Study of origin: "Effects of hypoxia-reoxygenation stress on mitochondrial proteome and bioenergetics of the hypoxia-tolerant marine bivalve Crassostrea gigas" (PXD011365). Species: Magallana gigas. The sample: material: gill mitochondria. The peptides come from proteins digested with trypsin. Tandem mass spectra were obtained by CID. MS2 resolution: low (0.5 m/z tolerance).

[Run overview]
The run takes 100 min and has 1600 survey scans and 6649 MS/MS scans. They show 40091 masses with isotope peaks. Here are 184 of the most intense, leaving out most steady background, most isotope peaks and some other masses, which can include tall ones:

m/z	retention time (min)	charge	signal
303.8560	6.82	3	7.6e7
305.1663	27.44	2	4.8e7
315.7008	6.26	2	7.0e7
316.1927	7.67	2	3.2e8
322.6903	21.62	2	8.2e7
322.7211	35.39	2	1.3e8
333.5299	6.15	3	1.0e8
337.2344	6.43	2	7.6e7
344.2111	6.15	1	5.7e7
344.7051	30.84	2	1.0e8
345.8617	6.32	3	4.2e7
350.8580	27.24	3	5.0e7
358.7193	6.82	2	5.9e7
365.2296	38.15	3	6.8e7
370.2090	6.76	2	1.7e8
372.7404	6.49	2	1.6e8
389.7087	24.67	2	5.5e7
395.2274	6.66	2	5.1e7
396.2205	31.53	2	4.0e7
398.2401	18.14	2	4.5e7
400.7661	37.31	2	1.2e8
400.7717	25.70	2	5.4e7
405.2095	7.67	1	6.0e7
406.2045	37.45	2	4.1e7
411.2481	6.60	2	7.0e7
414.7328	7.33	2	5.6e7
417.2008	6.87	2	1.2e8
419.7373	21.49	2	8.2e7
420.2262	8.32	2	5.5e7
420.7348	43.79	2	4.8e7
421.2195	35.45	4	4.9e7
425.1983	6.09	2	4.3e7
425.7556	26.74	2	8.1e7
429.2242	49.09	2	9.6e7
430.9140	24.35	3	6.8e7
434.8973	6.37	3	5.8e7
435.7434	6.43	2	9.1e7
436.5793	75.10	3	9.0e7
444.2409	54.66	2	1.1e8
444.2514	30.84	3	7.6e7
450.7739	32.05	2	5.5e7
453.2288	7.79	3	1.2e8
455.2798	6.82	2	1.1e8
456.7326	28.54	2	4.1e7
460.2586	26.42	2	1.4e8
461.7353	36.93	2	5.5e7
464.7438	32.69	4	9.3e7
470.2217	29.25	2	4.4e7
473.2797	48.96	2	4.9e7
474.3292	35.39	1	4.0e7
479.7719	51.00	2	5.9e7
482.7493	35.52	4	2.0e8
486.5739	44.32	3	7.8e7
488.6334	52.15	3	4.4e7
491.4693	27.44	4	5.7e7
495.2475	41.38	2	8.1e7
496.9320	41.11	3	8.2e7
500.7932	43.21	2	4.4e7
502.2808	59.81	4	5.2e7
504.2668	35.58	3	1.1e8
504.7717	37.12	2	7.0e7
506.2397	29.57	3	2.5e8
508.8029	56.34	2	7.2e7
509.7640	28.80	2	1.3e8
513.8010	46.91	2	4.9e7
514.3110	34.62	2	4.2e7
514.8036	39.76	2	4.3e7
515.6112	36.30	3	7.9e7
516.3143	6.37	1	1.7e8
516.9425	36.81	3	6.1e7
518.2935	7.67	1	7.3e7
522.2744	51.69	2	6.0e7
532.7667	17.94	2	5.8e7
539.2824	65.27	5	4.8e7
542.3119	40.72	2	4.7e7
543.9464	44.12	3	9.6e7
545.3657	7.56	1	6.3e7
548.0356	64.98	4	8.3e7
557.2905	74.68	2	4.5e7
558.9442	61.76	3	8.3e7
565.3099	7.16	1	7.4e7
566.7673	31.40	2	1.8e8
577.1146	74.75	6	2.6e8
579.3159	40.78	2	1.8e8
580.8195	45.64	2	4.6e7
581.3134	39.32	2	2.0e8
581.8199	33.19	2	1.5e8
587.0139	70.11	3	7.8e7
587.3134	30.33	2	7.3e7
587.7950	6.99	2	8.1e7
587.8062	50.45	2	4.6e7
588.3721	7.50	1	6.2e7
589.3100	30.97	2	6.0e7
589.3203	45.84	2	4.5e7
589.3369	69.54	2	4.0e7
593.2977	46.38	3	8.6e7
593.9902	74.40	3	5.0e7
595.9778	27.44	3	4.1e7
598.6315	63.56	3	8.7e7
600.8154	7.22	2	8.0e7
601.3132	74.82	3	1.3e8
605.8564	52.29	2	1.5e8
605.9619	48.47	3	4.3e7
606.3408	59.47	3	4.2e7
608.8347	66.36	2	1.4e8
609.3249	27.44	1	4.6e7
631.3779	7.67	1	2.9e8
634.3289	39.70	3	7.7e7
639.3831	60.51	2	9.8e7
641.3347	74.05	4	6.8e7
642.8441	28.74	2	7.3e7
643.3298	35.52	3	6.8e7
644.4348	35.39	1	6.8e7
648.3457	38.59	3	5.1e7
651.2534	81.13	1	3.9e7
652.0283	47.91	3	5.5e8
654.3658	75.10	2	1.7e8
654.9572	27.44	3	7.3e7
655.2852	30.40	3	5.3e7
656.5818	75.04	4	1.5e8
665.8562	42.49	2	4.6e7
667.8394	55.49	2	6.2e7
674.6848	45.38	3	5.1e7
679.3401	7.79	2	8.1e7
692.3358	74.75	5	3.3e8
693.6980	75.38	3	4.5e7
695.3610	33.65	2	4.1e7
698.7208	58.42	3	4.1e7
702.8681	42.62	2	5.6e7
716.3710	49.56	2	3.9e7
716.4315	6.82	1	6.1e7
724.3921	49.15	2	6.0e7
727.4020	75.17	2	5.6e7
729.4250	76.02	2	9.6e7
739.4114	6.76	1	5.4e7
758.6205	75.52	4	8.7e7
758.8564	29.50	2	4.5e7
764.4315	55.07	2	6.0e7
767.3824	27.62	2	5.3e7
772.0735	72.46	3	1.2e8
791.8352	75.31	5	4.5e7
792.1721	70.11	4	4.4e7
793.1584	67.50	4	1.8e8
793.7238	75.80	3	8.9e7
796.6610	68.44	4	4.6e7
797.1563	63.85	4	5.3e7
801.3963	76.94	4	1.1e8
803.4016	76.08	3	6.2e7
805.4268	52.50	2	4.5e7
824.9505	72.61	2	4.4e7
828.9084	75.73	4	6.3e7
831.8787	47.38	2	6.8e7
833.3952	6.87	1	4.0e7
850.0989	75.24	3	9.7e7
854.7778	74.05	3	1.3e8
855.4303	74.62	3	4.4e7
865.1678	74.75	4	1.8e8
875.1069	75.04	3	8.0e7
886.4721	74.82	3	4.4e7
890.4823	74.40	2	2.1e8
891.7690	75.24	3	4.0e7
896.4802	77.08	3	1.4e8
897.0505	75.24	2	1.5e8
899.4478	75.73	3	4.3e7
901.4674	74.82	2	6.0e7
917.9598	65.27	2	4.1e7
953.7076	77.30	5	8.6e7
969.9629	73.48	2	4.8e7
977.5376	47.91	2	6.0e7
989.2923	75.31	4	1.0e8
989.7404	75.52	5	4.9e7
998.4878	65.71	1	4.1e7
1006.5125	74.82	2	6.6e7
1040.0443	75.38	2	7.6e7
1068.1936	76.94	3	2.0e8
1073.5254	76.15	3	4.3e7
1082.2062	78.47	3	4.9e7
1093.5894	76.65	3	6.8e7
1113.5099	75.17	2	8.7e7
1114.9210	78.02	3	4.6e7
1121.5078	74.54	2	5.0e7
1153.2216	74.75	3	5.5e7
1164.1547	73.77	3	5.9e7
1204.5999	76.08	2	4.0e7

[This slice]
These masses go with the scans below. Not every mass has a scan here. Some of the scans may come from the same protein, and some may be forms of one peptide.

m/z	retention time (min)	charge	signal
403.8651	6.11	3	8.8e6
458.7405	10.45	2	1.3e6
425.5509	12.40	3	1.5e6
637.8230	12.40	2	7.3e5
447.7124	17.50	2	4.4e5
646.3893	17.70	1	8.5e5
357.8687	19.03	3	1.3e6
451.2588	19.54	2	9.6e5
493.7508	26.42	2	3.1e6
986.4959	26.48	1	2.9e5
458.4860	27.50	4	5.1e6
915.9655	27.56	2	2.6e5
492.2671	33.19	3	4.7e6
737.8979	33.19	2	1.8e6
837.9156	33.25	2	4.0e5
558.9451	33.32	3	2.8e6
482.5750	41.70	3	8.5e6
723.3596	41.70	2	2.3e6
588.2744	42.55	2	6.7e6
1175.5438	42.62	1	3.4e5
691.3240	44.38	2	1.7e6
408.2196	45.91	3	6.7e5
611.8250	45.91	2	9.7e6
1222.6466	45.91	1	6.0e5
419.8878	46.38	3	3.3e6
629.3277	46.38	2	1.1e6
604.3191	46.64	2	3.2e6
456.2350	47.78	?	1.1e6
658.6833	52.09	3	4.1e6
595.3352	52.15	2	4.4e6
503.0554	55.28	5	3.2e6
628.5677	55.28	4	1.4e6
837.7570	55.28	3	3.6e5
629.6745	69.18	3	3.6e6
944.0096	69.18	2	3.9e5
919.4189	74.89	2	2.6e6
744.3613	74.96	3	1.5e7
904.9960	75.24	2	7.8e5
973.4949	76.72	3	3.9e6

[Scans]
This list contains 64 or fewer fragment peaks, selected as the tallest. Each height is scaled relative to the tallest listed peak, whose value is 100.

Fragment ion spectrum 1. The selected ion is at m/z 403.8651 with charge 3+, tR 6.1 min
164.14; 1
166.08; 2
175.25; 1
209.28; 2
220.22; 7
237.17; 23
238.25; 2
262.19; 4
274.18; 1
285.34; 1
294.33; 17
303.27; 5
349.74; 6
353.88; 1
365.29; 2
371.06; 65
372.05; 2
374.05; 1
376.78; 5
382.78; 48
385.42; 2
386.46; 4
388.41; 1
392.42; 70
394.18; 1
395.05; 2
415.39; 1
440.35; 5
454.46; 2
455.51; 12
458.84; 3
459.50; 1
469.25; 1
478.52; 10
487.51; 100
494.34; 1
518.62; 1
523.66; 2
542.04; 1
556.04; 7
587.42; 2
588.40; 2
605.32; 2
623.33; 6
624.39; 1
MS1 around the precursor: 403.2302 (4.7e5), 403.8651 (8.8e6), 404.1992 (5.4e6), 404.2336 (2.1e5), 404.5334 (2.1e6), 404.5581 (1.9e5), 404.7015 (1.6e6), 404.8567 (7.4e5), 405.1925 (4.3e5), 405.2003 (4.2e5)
Likeliest peptide: VHGSIEM[Oxidation]HQR
Assignment confidence: 99%
Could also be: n/a
Labelled peaks:
237.17,b2
294.33,b3
371.06,y9^3+
440.35,y3
454.46,b8^2+
458.84,y7^2+
478.52,y8-18^2+
487.51,y8^2+
556.04,y9^2+
587.42,y4
623.33,b6
624.39,b6 iso1

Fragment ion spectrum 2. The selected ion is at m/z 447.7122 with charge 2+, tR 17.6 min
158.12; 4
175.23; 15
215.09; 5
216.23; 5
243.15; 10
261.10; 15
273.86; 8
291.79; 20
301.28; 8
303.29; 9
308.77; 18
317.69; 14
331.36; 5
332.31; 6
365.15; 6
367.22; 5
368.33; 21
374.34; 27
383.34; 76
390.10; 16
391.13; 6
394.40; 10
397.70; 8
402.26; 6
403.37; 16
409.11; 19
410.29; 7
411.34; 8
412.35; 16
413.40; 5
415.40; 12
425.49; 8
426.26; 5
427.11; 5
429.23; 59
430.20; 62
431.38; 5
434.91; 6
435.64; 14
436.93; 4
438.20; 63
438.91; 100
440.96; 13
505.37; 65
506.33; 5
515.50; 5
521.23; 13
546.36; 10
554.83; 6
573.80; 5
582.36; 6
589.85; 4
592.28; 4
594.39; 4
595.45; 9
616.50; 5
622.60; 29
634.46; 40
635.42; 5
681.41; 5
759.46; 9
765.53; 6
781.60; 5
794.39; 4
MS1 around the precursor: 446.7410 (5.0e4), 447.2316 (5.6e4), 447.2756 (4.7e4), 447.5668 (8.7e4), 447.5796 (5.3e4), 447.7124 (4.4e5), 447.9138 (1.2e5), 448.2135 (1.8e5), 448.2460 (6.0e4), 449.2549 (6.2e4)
Likeliest peptide: [Acetyl]-SMEMAKR
Assignment confidence: 90%
Could also be: n/a
Labelled peaks:
158.12,y1-17
175.23,y1
243.15,b2-18
261.10,b2
303.29,y2
317.69,y5^2+
374.34,y3
383.34,y6^2+
390.10,b3
391.13,b3 iso1
438.91,precursor-18^2+
505.37,y4
506.33,y4 iso1
521.23,b4
592.28,b5
634.46,y5
635.42,y5 iso1
765.53,y6

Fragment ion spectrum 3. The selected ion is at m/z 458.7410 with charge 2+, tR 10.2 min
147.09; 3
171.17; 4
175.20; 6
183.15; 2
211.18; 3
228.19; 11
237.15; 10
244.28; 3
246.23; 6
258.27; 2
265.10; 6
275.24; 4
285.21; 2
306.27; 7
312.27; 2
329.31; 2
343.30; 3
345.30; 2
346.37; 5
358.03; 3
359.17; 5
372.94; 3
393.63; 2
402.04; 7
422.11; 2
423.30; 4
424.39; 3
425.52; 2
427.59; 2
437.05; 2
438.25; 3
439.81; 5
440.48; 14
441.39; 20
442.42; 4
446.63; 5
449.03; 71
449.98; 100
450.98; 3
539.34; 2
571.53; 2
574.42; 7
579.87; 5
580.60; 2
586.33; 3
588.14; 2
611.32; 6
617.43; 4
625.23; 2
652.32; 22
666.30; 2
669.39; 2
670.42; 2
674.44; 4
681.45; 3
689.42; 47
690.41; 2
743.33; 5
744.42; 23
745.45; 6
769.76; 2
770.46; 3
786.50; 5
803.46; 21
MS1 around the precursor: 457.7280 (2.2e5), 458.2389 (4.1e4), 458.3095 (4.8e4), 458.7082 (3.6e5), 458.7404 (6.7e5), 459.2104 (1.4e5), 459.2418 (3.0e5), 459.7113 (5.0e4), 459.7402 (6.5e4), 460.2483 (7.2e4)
Likeliest peptide: INDDLAQK
Assignment confidence: 75%
Could also be: n/a
Labelled peaks:
147.09,y1
211.18,b2-17
228.19,b2
275.24,y2
343.30,b3
346.37,y3
441.39,y4-18 or b4-17
449.98,precursor-18^2+
574.42,y5
689.42,y6
690.41,y6 iso1
770.46,b7
803.46,y7

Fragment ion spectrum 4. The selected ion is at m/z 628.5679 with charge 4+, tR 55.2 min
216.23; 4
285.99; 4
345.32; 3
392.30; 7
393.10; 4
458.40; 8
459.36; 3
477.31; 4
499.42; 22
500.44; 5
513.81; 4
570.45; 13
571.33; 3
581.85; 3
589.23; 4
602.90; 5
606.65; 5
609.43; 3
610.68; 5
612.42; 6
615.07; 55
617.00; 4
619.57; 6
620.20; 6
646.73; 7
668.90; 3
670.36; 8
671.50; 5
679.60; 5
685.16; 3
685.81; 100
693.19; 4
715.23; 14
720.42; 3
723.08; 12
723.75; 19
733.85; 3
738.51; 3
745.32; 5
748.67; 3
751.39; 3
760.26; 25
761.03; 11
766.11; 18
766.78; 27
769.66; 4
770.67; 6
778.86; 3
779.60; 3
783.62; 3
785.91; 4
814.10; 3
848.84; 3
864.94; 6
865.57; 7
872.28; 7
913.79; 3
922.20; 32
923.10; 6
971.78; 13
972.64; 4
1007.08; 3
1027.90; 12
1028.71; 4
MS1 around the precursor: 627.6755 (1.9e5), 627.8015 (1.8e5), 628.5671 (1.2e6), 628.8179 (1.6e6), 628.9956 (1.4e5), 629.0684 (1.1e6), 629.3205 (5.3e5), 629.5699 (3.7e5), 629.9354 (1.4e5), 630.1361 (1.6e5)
Likeliest peptide: SKEIPDVWQHDMFDGGVAPVKR
Assignment confidence: 99%
Could also be: n/a
Labelled peaks:
216.23,b2
345.32,b3
458.40,b4
459.36,b4 iso1
499.42,y4
500.44,y4 iso1
570.45,y5
571.33,y5 iso1
615.07,y16^3+ or b16^3+
670.36,b6
685.81,y18^3+
715.23,y13^2+
723.08,y19^3+
760.26,y20-18^3+
766.11,y20^3+
783.62,y8
864.94,b14^2+
922.20,b16^2+
971.78,b17^2+
1007.08,b18^2+
1027.90,y18^2+

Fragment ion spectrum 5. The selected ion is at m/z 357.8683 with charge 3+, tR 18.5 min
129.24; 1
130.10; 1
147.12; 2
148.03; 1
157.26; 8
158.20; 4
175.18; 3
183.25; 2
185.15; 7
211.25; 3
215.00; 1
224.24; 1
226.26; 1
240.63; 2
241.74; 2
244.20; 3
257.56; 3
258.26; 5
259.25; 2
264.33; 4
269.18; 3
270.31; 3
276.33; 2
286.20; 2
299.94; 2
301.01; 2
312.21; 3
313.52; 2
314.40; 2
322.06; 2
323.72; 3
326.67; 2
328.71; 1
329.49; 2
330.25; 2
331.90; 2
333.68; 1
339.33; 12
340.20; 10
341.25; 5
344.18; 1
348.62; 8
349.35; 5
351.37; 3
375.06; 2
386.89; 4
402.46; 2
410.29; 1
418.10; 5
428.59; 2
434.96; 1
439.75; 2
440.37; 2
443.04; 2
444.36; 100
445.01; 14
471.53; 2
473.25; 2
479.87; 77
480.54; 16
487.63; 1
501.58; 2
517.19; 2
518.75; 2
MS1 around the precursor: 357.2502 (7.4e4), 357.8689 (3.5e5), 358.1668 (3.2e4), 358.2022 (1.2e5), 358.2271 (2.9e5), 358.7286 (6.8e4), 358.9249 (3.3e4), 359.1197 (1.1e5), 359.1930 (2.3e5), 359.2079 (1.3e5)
Likeliest peptide: LADRVDNIR
Assignment confidence: 75%
Could also be: n/a
Labelled peaks:
175.18,y1
185.15,b2
386.89,y6^2+
444.36,y7^2+
479.87,y8^2+

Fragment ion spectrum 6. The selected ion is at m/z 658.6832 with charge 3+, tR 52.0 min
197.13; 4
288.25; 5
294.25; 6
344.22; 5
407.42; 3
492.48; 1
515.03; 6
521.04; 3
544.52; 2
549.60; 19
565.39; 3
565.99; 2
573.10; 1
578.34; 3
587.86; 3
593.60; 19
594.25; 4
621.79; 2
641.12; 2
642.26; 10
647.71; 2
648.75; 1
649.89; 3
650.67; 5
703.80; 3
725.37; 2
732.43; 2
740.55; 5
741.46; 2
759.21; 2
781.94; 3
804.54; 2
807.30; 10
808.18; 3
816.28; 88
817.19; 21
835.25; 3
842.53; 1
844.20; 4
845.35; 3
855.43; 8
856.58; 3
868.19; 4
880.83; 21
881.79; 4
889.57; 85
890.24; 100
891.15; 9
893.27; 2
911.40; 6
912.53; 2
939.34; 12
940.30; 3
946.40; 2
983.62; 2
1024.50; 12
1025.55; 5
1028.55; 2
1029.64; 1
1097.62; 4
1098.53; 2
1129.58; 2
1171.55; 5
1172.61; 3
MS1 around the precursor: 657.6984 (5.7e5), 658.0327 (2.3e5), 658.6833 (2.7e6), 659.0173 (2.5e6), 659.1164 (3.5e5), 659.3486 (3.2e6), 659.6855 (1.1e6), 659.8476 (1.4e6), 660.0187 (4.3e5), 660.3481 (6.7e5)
Likeliest peptide: PVFPQYLTPKQEEELR
Assignment confidence: 99%
Could also be: n/a
Labelled peaks:
197.13,b2
288.25,y2
344.22,b3
515.03,y8^2+
565.39,y9^2+
593.60,y14^3+
642.26,b11-17^2+
807.30,y13-18^2+ or y13-17^2+
816.28,y13^2+
844.20,b14^2+
880.83,y14-18^2+ or y14-17^2+
889.57,y14^2+
939.34,y15^2+
1028.55,y8
1029.64,y8 iso1
1129.58,y9
1171.55,b10
1172.61,b10 iso1

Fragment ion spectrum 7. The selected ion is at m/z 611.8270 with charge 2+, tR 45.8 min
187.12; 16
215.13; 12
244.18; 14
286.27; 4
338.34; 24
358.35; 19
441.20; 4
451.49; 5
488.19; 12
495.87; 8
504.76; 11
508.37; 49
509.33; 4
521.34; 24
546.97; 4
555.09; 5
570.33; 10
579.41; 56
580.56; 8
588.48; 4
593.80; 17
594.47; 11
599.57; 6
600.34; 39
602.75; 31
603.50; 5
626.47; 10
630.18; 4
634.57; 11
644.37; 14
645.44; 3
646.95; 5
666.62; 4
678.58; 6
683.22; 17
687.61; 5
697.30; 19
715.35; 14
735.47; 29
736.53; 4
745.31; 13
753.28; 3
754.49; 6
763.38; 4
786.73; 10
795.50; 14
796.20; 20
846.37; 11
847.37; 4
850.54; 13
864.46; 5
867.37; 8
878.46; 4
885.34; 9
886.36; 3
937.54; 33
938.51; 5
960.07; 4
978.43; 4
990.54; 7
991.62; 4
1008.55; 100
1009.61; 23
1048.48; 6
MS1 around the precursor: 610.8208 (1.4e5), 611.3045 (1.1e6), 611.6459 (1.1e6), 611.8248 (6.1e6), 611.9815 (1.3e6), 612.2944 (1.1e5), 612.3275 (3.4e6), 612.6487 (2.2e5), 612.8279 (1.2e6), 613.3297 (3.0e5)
Likeliest peptide: TIASDGVAGLYR
Assignment confidence: 99%
Could also be: n/a
Labelled peaks:
187.12,a2
215.13,b2
286.27,b3
338.34,y2
488.19,b5
504.76,y10^2+
508.37,y4
509.33,y4 iso1
579.41,y5
580.56,y5 iso1
602.75,precursor-18^2+
626.47,b7-18
644.37,b7
645.44,b7 iso1
678.58,y6
715.35,b8
735.47,y7
736.53,y7 iso1
754.49,b9-18
850.54,y8
937.54,y9
938.51,y9 iso1
990.54,y10-18
1008.55,y10
1009.61,y10 iso1
1048.48,b11

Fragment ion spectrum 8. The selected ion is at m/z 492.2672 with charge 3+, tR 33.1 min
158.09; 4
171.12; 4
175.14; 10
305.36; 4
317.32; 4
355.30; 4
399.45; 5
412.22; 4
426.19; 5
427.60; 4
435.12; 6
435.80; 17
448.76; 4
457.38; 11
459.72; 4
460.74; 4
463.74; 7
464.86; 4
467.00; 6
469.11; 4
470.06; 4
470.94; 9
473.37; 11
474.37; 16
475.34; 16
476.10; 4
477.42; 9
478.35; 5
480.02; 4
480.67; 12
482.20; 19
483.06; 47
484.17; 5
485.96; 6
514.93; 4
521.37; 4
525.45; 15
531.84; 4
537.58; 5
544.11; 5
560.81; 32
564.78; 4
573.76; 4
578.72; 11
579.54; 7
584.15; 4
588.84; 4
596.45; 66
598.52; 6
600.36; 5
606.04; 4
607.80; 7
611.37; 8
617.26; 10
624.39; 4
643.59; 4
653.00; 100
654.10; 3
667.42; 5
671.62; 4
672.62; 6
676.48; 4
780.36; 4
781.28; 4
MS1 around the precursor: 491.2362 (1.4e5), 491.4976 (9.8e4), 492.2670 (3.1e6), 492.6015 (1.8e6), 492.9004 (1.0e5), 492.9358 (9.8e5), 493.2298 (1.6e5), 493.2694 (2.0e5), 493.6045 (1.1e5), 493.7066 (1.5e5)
Likeliest peptide: GILAADESTGSIGKR
Assignment confidence: 99%
Could also be: n/a
Labelled peaks:
171.12,b2
175.14,y1
355.30,b4
426.19,b5
435.80,y13^3+
473.37,y4
525.45,y10^2+
560.81,y11^2+
596.45,y12^2+
617.26,y6
653.00,y13^2+

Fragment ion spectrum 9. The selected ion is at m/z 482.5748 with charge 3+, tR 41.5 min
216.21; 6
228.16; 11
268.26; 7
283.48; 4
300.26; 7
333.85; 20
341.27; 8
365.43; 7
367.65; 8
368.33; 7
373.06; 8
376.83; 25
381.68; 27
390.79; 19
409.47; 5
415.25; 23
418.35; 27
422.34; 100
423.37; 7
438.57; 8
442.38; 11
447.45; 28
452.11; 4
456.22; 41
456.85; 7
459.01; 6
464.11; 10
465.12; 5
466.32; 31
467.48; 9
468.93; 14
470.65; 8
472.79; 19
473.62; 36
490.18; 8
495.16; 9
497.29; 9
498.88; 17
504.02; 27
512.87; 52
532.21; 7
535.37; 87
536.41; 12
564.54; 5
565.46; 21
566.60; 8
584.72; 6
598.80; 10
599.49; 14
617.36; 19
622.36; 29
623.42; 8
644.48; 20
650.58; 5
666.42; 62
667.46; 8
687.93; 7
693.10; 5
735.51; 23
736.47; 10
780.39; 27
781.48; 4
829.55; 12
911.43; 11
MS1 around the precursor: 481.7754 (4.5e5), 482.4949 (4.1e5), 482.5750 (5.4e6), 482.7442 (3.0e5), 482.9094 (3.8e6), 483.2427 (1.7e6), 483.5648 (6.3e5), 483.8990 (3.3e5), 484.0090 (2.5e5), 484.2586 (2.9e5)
Likeliest peptide: ASKQDSYMLGFAK
Assignment confidence: 99%
Could also be: n/a
Labelled peaks:
268.26,y5^2+
300.26,b6-18^2+
333.85,y6^2+
381.68,b7-18^2+
390.79,b7^2+
415.25,b4 or y7^2+
422.34,y4
423.37,y4 iso1
447.45,b8-18^2+
456.22,b8^2+
504.02,b9-18^2+
512.87,b9^2+
535.37,y5
536.41,y5 iso1
617.36,b6
644.48,y11^2+
650.58,b12^2+
666.42,y6
667.46,y6 iso1
687.93,y12^2+
780.39,b7
781.48,b7 iso1
829.55,y7
911.43,b8

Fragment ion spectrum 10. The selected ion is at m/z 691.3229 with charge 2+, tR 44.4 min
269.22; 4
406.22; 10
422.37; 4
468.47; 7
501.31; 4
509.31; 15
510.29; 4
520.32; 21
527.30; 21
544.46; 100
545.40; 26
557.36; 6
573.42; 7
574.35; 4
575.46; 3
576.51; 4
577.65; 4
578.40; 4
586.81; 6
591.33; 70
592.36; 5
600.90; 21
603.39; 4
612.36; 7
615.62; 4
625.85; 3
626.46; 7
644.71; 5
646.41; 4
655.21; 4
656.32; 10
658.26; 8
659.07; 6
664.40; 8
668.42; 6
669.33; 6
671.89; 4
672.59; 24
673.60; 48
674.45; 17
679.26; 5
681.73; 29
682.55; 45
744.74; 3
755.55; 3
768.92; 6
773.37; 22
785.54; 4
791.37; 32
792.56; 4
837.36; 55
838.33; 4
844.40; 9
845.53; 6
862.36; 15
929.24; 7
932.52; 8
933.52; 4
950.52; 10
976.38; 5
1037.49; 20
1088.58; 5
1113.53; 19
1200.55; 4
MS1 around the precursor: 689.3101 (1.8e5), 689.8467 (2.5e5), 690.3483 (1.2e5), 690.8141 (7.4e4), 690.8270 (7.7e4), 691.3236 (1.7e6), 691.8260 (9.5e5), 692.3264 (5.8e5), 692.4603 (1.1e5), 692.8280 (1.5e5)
Likeliest peptide: ASGESLFVANHSY
Assignment confidence: 99%
Could also be: n/a
Labelled peaks:
269.22,y2
406.22,y3
520.32,y4
527.30,b6-18
591.33,y5
592.36,y5 iso1
600.90,b12^2+
612.36,y11^2+
664.40,a7
682.55,precursor-18^2+
773.37,b8-18
791.37,b8
792.56,b8 iso1
837.36,y7
838.33,y7 iso1
844.40,b9-18
845.53,b9-18 iso1
862.36,b9
932.52,y8-18
950.52,y8
976.38,b10
1037.49,y9
1113.53,b11
1200.55,b12

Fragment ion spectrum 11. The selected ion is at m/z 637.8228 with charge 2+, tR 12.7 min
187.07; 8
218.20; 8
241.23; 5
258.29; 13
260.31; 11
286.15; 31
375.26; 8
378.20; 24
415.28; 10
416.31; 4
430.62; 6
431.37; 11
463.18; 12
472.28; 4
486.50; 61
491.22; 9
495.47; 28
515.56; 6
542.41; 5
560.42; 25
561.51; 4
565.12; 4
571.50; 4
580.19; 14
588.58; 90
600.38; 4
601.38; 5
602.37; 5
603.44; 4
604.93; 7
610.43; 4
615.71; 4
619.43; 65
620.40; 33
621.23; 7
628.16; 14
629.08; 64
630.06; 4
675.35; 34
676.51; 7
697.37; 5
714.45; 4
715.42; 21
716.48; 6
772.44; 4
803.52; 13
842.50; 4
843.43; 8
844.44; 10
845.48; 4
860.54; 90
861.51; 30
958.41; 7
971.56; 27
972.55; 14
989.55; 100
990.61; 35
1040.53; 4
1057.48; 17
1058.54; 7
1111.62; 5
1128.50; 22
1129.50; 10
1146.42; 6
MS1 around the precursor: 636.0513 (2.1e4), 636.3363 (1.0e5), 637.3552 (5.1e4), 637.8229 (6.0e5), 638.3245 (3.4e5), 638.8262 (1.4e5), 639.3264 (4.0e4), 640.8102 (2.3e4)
Likeliest peptide: VWEGKDENVAK
Assignment confidence: 99%
Could also be: n/a
Labelled peaks:
218.20,y2
258.29,a2
286.15,b2
415.28,b3
416.31,b3 iso1
431.37,y4
472.28,b4
486.50,y9-18^2+
495.47,y9^2+
542.41,y5-18
560.42,y5
561.51,y5 iso1
588.58,y10^2+
600.38,b5
629.08,precursor-18^2+
675.35,y6
676.51,y6 iso1
697.37,b6-18
715.42,b6
716.48,b6 iso1
803.52,y7
842.50,y8-18
843.43,y8-17
844.44,b7
845.48,b7 iso1
860.54,y8
861.51,y8 iso1
958.41,b8
971.56,y9-18
989.55,y9
990.61,y9 iso1
1040.53,b9-17
1057.48,b9
1058.54,b9 iso1
1111.62,b10-17
1128.50,b10
1129.50,b10 iso1

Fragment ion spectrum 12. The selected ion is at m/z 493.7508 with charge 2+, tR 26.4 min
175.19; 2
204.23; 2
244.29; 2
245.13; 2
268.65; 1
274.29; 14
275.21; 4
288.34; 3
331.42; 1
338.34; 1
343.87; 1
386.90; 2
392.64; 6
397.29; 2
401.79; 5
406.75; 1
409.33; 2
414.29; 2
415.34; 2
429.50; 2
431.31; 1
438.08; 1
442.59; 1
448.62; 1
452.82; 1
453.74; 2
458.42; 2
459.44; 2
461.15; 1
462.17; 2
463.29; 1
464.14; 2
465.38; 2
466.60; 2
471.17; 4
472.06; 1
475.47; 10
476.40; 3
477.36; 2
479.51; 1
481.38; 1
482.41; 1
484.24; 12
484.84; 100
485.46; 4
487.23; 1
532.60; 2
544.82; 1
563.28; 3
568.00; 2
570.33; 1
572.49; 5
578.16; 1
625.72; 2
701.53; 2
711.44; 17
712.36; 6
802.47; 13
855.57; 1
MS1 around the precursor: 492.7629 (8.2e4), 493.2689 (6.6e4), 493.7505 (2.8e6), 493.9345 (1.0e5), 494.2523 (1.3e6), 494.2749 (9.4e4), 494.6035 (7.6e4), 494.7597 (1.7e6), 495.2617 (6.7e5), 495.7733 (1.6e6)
Likeliest peptide: IATEYAYR
Assignment confidence: 98%
Could also be: n/a
Labelled peaks:
175.19,y1
397.29,b4-18
401.79,y6^2+
484.84,precursor-18^2+
572.49,y4
701.53,y5
802.47,y6

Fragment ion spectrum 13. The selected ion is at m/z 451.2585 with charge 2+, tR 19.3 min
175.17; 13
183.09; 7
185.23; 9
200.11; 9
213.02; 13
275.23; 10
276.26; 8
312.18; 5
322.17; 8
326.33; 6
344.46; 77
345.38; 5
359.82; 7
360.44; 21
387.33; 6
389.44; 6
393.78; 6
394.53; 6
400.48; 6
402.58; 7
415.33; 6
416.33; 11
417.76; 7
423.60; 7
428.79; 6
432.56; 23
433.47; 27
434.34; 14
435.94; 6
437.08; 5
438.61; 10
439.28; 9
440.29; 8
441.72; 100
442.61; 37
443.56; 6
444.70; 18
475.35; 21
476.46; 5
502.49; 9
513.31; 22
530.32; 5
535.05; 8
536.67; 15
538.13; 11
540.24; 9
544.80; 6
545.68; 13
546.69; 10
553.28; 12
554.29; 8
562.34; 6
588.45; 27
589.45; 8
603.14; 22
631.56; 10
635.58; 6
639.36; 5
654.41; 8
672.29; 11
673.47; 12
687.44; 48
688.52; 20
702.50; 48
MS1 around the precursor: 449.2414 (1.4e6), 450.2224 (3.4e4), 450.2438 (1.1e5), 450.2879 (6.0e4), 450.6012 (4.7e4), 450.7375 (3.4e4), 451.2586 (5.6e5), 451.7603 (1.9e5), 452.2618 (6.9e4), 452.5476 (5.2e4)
Likeliest peptide: AQAELITR
Assignment confidence: 90%
Could also be: n/a
Labelled peaks:
175.17,y1
183.09,b2-17
200.11,b2
389.44,y3
502.49,y4
513.31,b5
631.56,y5
702.50,y6

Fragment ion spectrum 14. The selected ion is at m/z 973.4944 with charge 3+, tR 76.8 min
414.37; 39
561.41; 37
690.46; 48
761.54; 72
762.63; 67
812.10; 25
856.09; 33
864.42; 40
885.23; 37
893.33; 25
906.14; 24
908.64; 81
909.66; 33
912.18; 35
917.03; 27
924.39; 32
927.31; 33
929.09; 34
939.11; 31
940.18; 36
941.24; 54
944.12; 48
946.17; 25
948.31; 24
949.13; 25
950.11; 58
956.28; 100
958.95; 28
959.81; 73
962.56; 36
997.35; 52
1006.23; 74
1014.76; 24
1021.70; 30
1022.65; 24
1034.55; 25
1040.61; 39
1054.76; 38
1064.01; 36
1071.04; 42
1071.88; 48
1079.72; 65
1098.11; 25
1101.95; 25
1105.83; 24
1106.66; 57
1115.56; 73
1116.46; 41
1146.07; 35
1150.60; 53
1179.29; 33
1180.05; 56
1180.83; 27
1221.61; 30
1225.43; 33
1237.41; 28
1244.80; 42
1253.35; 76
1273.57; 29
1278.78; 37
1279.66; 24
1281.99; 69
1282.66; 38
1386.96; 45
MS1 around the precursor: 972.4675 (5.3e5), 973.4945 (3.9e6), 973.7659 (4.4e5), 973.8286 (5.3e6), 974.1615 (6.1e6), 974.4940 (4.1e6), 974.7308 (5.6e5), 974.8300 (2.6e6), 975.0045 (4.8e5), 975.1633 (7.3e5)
Likeliest peptide: LHISNLDFGVNDSDIQELFAEFGPLK
Assignment confidence: 99%
Could also be: n/a
Labelled peaks:
414.37,y4
561.41,y5
690.46,y6
761.54,y7
812.10,b15-18^2+
885.23,b16^2+
908.64,y8
909.66,y8 iso1
912.18,y16^2+
1006.23,b18^2+
1021.70,y9
1022.65,y9 iso1
1064.01,y19^2+
1079.72,b19^2+
1150.60,y10
1180.05,b21^2+
1253.35,b22^2+
1278.78,y11
1279.66,y11 iso1
1281.99,b23^2+
1386.96,b25^2+

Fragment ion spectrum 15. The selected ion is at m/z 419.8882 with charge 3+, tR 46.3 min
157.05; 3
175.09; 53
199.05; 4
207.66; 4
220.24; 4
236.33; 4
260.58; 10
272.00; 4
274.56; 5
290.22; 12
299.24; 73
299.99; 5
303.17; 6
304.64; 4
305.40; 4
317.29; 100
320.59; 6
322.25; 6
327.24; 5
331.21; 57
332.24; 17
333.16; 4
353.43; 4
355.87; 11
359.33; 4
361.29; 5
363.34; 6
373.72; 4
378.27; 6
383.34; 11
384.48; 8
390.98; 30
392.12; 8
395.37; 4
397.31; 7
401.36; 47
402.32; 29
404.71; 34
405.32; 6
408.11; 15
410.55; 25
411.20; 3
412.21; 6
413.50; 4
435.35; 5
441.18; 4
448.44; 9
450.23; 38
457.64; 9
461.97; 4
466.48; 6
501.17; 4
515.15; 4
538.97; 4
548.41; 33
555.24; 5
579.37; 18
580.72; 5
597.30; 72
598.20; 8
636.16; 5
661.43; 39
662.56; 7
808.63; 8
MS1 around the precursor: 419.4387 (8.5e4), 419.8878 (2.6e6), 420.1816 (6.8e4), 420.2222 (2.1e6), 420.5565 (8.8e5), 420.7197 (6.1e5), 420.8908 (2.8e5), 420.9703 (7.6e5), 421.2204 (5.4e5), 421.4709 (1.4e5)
Likeliest peptide: YRDLLFSTDK
Assignment confidence: 99%
Could also be: n/a
Labelled peaks:
290.22,y5-18^2+
299.24,y5^2+
303.17,b2-17
331.21,b5^2+
355.87,y6^2+
363.34,y3
404.71,b6^2+
435.35,b3
448.44,b7^2+
450.23,y4
579.37,y5-18
597.30,y5
598.20,y5 iso1
661.43,b5
662.56,b5 iso1
808.63,b6

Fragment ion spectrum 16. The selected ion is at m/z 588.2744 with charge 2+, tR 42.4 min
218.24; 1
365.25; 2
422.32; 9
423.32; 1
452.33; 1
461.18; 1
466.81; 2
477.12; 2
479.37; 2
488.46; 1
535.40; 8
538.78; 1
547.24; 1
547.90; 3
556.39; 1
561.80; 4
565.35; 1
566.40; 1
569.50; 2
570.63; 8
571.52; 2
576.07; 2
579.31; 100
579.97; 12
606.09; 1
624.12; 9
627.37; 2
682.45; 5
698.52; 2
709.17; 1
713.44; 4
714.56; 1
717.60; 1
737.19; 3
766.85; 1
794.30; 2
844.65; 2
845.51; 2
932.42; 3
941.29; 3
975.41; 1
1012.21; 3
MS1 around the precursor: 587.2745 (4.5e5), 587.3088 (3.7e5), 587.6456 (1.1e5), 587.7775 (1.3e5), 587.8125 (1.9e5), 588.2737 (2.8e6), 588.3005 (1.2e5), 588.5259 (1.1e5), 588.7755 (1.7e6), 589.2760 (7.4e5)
Likeliest peptide: QDSYM[Oxidation]LGFAK
Assignment confidence: 99%
Could also be: n/a
Labelled peaks:
422.32,y4
423.32,y4 iso1
477.12,b4-17
535.40,y5
579.31,precursor-18^2+
624.12,b5-17
682.45,y6
932.42,y8
941.29,b8-17

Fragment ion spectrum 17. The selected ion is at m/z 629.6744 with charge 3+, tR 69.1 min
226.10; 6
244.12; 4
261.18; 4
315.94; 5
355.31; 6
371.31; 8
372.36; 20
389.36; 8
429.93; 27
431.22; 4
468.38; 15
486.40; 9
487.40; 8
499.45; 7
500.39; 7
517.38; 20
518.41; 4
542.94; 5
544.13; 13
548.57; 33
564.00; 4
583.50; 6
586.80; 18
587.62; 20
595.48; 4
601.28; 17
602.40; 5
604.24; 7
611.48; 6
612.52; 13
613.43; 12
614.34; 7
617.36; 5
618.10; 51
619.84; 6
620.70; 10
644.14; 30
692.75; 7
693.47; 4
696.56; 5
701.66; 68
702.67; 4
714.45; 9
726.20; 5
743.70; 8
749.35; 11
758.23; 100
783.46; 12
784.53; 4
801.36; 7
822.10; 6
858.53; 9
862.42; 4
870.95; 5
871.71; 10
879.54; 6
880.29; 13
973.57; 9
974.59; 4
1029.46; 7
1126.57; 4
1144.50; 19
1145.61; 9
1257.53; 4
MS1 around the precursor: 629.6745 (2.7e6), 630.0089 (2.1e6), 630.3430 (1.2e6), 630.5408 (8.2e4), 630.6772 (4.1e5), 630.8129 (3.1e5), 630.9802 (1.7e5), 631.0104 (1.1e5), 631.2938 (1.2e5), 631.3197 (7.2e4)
Likeliest peptide: [Acetyl]-SDKLDLSLDDIIKQNK
Assignment confidence: 99%
Could also be: n/a
Labelled peaks:
261.18,y2
315.94,y5^2+
355.31,b3-18
371.31,y3-18
389.36,y3
429.93,y7^2+ or y11^3+
468.38,b4-18 or y12^3+
486.40,b4
517.38,y4
518.41,y4 iso1
544.13,y9^2+
548.57,y14^3+
586.80,y15^3+
587.62,y10^2+
601.28,b5
602.40,b5 iso1
612.52,y5-18
644.14,y11^2+
701.66,y12^2+
714.45,b6
743.70,y6
758.23,y13^2+
783.46,b7-18
784.53,b7-18 iso1
801.36,b7
822.10,y14^2+
858.53,y7
879.54,y15^2+
973.57,y8
974.59,y8 iso1
1029.46,b9
1126.57,b10-18
1144.50,b10
1145.61,b10 iso1
1257.53,b11

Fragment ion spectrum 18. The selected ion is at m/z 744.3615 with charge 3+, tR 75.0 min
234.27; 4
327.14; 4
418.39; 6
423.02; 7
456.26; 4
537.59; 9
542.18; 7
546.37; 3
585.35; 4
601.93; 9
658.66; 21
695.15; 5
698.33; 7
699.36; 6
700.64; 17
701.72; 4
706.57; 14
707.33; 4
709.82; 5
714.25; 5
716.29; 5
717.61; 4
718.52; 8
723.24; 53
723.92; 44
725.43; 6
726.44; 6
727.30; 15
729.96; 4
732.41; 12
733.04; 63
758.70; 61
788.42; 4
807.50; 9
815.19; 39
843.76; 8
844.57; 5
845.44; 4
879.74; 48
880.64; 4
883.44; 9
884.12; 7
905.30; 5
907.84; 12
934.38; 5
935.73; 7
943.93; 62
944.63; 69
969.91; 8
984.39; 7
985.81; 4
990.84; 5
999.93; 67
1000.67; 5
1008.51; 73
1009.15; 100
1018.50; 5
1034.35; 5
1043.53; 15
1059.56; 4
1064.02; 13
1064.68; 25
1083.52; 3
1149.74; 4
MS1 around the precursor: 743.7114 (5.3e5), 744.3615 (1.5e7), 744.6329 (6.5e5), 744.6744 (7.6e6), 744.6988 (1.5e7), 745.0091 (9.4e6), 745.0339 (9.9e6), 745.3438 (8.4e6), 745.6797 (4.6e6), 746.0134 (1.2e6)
Likeliest peptide: NTEEEIAELENDIRGIEEK
Assignment confidence: 99%
Could also be: n/a
Labelled peaks:
327.14,b3-18
456.26,b4-18
537.59,y9^2+
601.93,y10^2+
658.66,y11^2+
698.33,b6-18
706.57,y18^3+
716.29,b6
723.24,y12^2+
758.70,y13^2+
815.19,y14^2+
879.74,y15^2+
943.93,y16^2+
969.91,b17-17^2+ or b17-18^2+
1008.51,y17^2+

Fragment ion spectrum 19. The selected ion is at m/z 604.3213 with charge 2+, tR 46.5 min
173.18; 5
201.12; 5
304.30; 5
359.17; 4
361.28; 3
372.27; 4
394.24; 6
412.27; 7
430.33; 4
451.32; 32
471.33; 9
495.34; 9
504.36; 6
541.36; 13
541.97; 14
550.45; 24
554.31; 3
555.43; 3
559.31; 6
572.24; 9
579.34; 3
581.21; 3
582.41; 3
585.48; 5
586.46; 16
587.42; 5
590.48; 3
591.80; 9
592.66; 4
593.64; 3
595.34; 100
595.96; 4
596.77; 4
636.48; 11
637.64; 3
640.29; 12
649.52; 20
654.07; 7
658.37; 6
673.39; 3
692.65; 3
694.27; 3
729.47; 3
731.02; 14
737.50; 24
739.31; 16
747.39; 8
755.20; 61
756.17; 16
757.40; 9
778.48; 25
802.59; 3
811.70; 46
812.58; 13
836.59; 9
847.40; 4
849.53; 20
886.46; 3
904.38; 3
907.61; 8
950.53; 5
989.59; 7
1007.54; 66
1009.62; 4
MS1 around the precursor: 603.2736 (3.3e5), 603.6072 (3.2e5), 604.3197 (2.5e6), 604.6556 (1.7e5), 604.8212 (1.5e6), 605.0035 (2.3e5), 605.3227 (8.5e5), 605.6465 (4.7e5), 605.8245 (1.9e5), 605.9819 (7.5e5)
Likeliest peptide: SIGTAEVVFER
Assignment confidence: 99%
Could also be: n/a
Labelled peaks:
173.18,a2
201.12,b2
304.30,y2
359.17,b4
412.27,b5-18
430.33,b5
451.32,y3
495.34,y9-18^2+
504.36,y9^2+
541.36,b6-18
550.45,y4
559.31,b6
595.34,precursor-18^2+
640.29,b7-18
649.52,y5
658.37,b7
729.47,a8
778.48,y6
849.53,y7
886.46,b9-18
950.53,y8
989.59,y9-18
1007.54,y9

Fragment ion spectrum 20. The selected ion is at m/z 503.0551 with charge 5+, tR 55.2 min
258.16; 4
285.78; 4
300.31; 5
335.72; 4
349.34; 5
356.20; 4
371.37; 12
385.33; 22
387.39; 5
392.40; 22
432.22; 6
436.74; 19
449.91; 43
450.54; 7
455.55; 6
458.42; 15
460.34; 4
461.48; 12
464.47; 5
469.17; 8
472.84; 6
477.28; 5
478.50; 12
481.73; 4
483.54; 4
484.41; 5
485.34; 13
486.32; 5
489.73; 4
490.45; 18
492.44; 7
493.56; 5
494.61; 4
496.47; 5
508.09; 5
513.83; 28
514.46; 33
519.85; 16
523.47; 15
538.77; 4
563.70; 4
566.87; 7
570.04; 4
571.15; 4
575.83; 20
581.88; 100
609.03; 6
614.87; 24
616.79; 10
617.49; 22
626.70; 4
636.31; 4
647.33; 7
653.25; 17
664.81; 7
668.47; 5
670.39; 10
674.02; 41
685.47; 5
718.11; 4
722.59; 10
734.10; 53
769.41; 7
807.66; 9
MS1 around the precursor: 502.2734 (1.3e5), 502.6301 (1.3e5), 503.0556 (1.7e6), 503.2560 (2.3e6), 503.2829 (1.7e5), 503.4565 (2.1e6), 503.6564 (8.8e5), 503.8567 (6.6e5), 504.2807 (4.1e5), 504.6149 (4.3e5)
Likeliest peptide: SKEIPDVWQHDMFDGGVAPVKR
Assignment confidence: 99%
Could also be: n/a
Labelled peaks:
385.33,b7^2+ or y3-17
392.40,y8^2+
449.91,y9^2+
458.42,b4
478.50,b8^2+
519.85,y14^3+
523.47,y10^2+
581.88,y15^3+
653.25,y17^3+ or b6-17
670.39,b6
734.10,b12^2+
769.41,b7
807.66,b13^2+

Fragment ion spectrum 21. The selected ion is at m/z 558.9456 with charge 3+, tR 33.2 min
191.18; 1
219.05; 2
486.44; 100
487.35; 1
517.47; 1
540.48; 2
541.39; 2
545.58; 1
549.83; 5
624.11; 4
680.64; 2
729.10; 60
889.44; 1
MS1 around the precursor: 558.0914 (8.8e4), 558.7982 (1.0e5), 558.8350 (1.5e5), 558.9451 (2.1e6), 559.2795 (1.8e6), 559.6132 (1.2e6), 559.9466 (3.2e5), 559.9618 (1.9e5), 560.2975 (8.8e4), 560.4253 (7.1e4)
Likeliest peptide: FAPINVENSEENRR
Assignment confidence: 90%
Could also be: n/a
Labelled peaks:
219.05,b2
486.44,y12^3+
624.11,y10^2+
729.10,y12^2+

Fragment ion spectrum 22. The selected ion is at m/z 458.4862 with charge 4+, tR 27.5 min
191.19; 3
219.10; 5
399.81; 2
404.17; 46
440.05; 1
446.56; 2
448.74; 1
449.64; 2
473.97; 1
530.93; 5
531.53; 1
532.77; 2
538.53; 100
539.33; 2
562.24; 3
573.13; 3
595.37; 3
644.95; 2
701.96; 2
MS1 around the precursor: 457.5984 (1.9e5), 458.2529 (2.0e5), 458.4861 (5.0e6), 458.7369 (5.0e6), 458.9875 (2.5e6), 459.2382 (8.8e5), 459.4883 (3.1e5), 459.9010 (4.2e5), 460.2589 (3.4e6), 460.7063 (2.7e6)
Likeliest peptide: FAPINVENSEENRRR
Assignment confidence: 99%
Could also be: n/a
Labelled peaks:
191.19,a2
219.10,b2
530.93,y8^2+
538.53,y13^3+
562.24,y14^3+
595.37,y9^2+

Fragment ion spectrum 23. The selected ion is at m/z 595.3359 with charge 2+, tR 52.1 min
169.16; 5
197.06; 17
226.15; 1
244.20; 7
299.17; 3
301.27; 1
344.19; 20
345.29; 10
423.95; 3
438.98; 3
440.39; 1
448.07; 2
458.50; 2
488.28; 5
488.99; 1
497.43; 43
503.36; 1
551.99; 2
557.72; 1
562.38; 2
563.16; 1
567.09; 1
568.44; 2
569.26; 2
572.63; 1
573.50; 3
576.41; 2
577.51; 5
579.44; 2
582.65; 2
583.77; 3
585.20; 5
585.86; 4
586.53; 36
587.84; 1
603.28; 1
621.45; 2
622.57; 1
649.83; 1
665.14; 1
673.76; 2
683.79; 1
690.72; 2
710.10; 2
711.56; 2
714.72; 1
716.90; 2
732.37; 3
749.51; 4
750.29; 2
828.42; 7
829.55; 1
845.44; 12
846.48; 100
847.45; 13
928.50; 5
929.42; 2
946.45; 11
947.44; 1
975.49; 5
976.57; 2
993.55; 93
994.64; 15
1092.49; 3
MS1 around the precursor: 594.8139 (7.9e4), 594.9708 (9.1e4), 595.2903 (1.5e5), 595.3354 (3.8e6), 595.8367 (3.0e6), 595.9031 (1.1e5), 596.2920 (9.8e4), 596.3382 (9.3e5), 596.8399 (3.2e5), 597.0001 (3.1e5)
Relative to scan 6, this peptide measures about 784.37 Da lighter. Recurring here: scan 6's b2 and b3. Moved by the same mass, divided by the ion's charge: scan 6's y8 to 244.20 (y2 here), y13^2+ to 423.95 (y7^2+ here), y14^2+ to 497.43 (y8^2+ here).
Likeliest peptide: PVFPQYLTPK
Assignment confidence: 99%
Could also be: n/a
Labelled peaks:
169.16,a2
197.06,b2
244.20,y2
344.19,b3
423.95,y7^2+
488.28,y8-18^2+
497.43,y8^2+
586.53,precursor-18^2+
621.45,y5
749.51,y6
845.44,b7
846.48,y7
847.45,y7 iso1
928.50,b8-18
946.45,b8
947.44,b8 iso1
975.49,y8-18
993.55,y8
994.64,y8 iso1
1092.49,y9

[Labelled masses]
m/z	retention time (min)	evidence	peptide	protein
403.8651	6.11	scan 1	VHGSIEM[Oxidation]HQR	Extracellular superoxide dismutase [Cu-Zn] (K1QLW5)
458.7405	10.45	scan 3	INDDLAQK (uncertain)	Peptidase S54 rhomboid domain-containing protein (A0A8W8KQF2), if the peptide is right
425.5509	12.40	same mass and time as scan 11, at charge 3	VWEGKDENVAK	Fructose-bisphosphate aldolase (A0A8W8MNV7)
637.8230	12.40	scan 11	VWEGKDENVAK	Fructose-bisphosphate aldolase (A0A8W8MNV7)
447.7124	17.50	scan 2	[Acetyl]-SMEMAKR	U2A'/phosphoprotein 32 family A C-terminal domain-containing protein (A0A8W8NS20)
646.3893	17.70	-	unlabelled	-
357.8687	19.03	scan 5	LADRVDNIR (uncertain)	Peptidase S54 rhomboid domain-containing protein (A0A8W8KQF2), if the peptide is right
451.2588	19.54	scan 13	AQAELITR	Fructose-bisphosphate aldolase (A0A8W8MNV7)
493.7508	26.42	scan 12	IATEYAYR	Peptidase S54 rhomboid domain-containing protein (A0A8W8KQF2)
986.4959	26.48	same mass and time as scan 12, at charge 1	IATEYAYR	Peptidase S54 rhomboid domain-containing protein (A0A8W8KQF2)
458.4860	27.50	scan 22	FAPINVENSEENRRR	Fructose-bisphosphate aldolase (A0A8W8MNV7)
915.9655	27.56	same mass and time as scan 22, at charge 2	FAPINVENSEENRRR	Fructose-bisphosphate aldolase (A0A8W8MNV7)
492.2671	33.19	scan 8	GILAADESTGSIGKR	Fructose-bisphosphate aldolase (A0A8W8MNV7)
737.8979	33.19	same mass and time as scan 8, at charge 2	GILAADESTGSIGKR	Fructose-bisphosphate aldolase (A0A8W8MNV7)
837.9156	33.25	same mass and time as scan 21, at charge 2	FAPINVENSEENRR	Fructose-bisphosphate aldolase (A0A8W8MNV7)
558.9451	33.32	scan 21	FAPINVENSEENRR	Fructose-bisphosphate aldolase (A0A8W8MNV7)
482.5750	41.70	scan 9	ASKQDSYMLGFAK	ADP/ATP translocase (K1R0Y9)
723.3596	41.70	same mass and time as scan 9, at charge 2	ASKQDSYMLGFAK	ADP/ATP translocase (K1R0Y9)
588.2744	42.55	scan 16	QDSYM[Oxidation]LGFAK	ADP/ATP translocase (K1R0Y9)
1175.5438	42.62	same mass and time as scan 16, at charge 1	QDSYM[Oxidation]LGFAK	ADP/ATP translocase (K1R0Y9)
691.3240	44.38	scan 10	ASGESLFVANHSY	a variant or close relative of Fructose-bisphosphate aldolase (A0A8W8MNV7)
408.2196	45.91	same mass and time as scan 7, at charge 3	TIASDGVAGLYR	ADP/ATP translocase (K1R0Y9)
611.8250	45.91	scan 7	TIASDGVAGLYR	ADP/ATP translocase (K1R0Y9)
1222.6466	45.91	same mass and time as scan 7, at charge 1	TIASDGVAGLYR	ADP/ATP translocase (K1R0Y9)
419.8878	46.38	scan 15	YRDLLFSTDK	Fructose-bisphosphate aldolase (A0A8W8MNV7)
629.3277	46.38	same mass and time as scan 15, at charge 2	YRDLLFSTDK	Fructose-bisphosphate aldolase (A0A8W8MNV7)
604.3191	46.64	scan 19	SIGTAEVVFER	THO complex subunit 4-A (K1QKQ8)
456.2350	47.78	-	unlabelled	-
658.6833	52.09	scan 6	PVFPQYLTPKQEEELR	Fructose-bisphosphate aldolase (A0A8W8MNV7)
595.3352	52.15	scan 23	PVFPQYLTPK	Fructose-bisphosphate aldolase (A0A8W8MNV7)
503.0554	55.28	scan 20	SKEIPDVWQHDMFDGGVAPVKR	THO complex subunit 4-A (K1QKQ8)
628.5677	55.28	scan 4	SKEIPDVWQHDMFDGGVAPVKR	THO complex subunit 4-A (K1QKQ8)
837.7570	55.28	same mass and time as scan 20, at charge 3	SKEIPDVWQHDMFDGGVAPVKR	THO complex subunit 4-A (K1QKQ8)
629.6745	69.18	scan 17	[Acetyl]-SDKLDLSLDDIIKQNK	THO complex subunit 4-A (K1QKQ8)
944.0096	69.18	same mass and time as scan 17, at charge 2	[Acetyl]-SDKLDLSLDDIIKQNK	THO complex subunit 4-A (K1QKQ8)
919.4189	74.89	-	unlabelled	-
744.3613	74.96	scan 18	NTEEEIAELENDIRGIEEK	Peptidase S54 rhomboid domain-containing protein (A0A8W8KQF2)
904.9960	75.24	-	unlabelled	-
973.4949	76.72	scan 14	LHISNLDFGVNDSDIQELFAEFGPLK	THO complex subunit 4-A (K1QKQ8)

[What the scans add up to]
- Scans 4, 14, 17, 19 and 20: 4 peptides of THO complex subunit 4-A (CGI_10025768, K1QKQ8, Magallana gigas). These scans cover residues 2-17, 81-102, 116-141 and 153-163 of its 305 residues.
- Scans 6, 8, 10, 11, 13, 15, 21, 22 and 23: 9 peptides of Fructose-bisphosphate aldolase (A0A8W8MNV7, Magallana gigas) or of its close relatives.
- Scans 7, 9 and 16: 3 peptides of ADP/ATP translocase (CGI_10025401, K1R0Y9, Magallana gigas). These scans cover residues 102-114 and 166-177 of its 306 residues.
- Scans 12 and 18: 2 peptides of Peptidase S54 rhomboid domain-containing protein (A0A8W8KQF2, Magallana gigas). These scans cover residues 982-989 and 1008-1026 of its 1146 residues. Scans 3 and 5 may belong here too.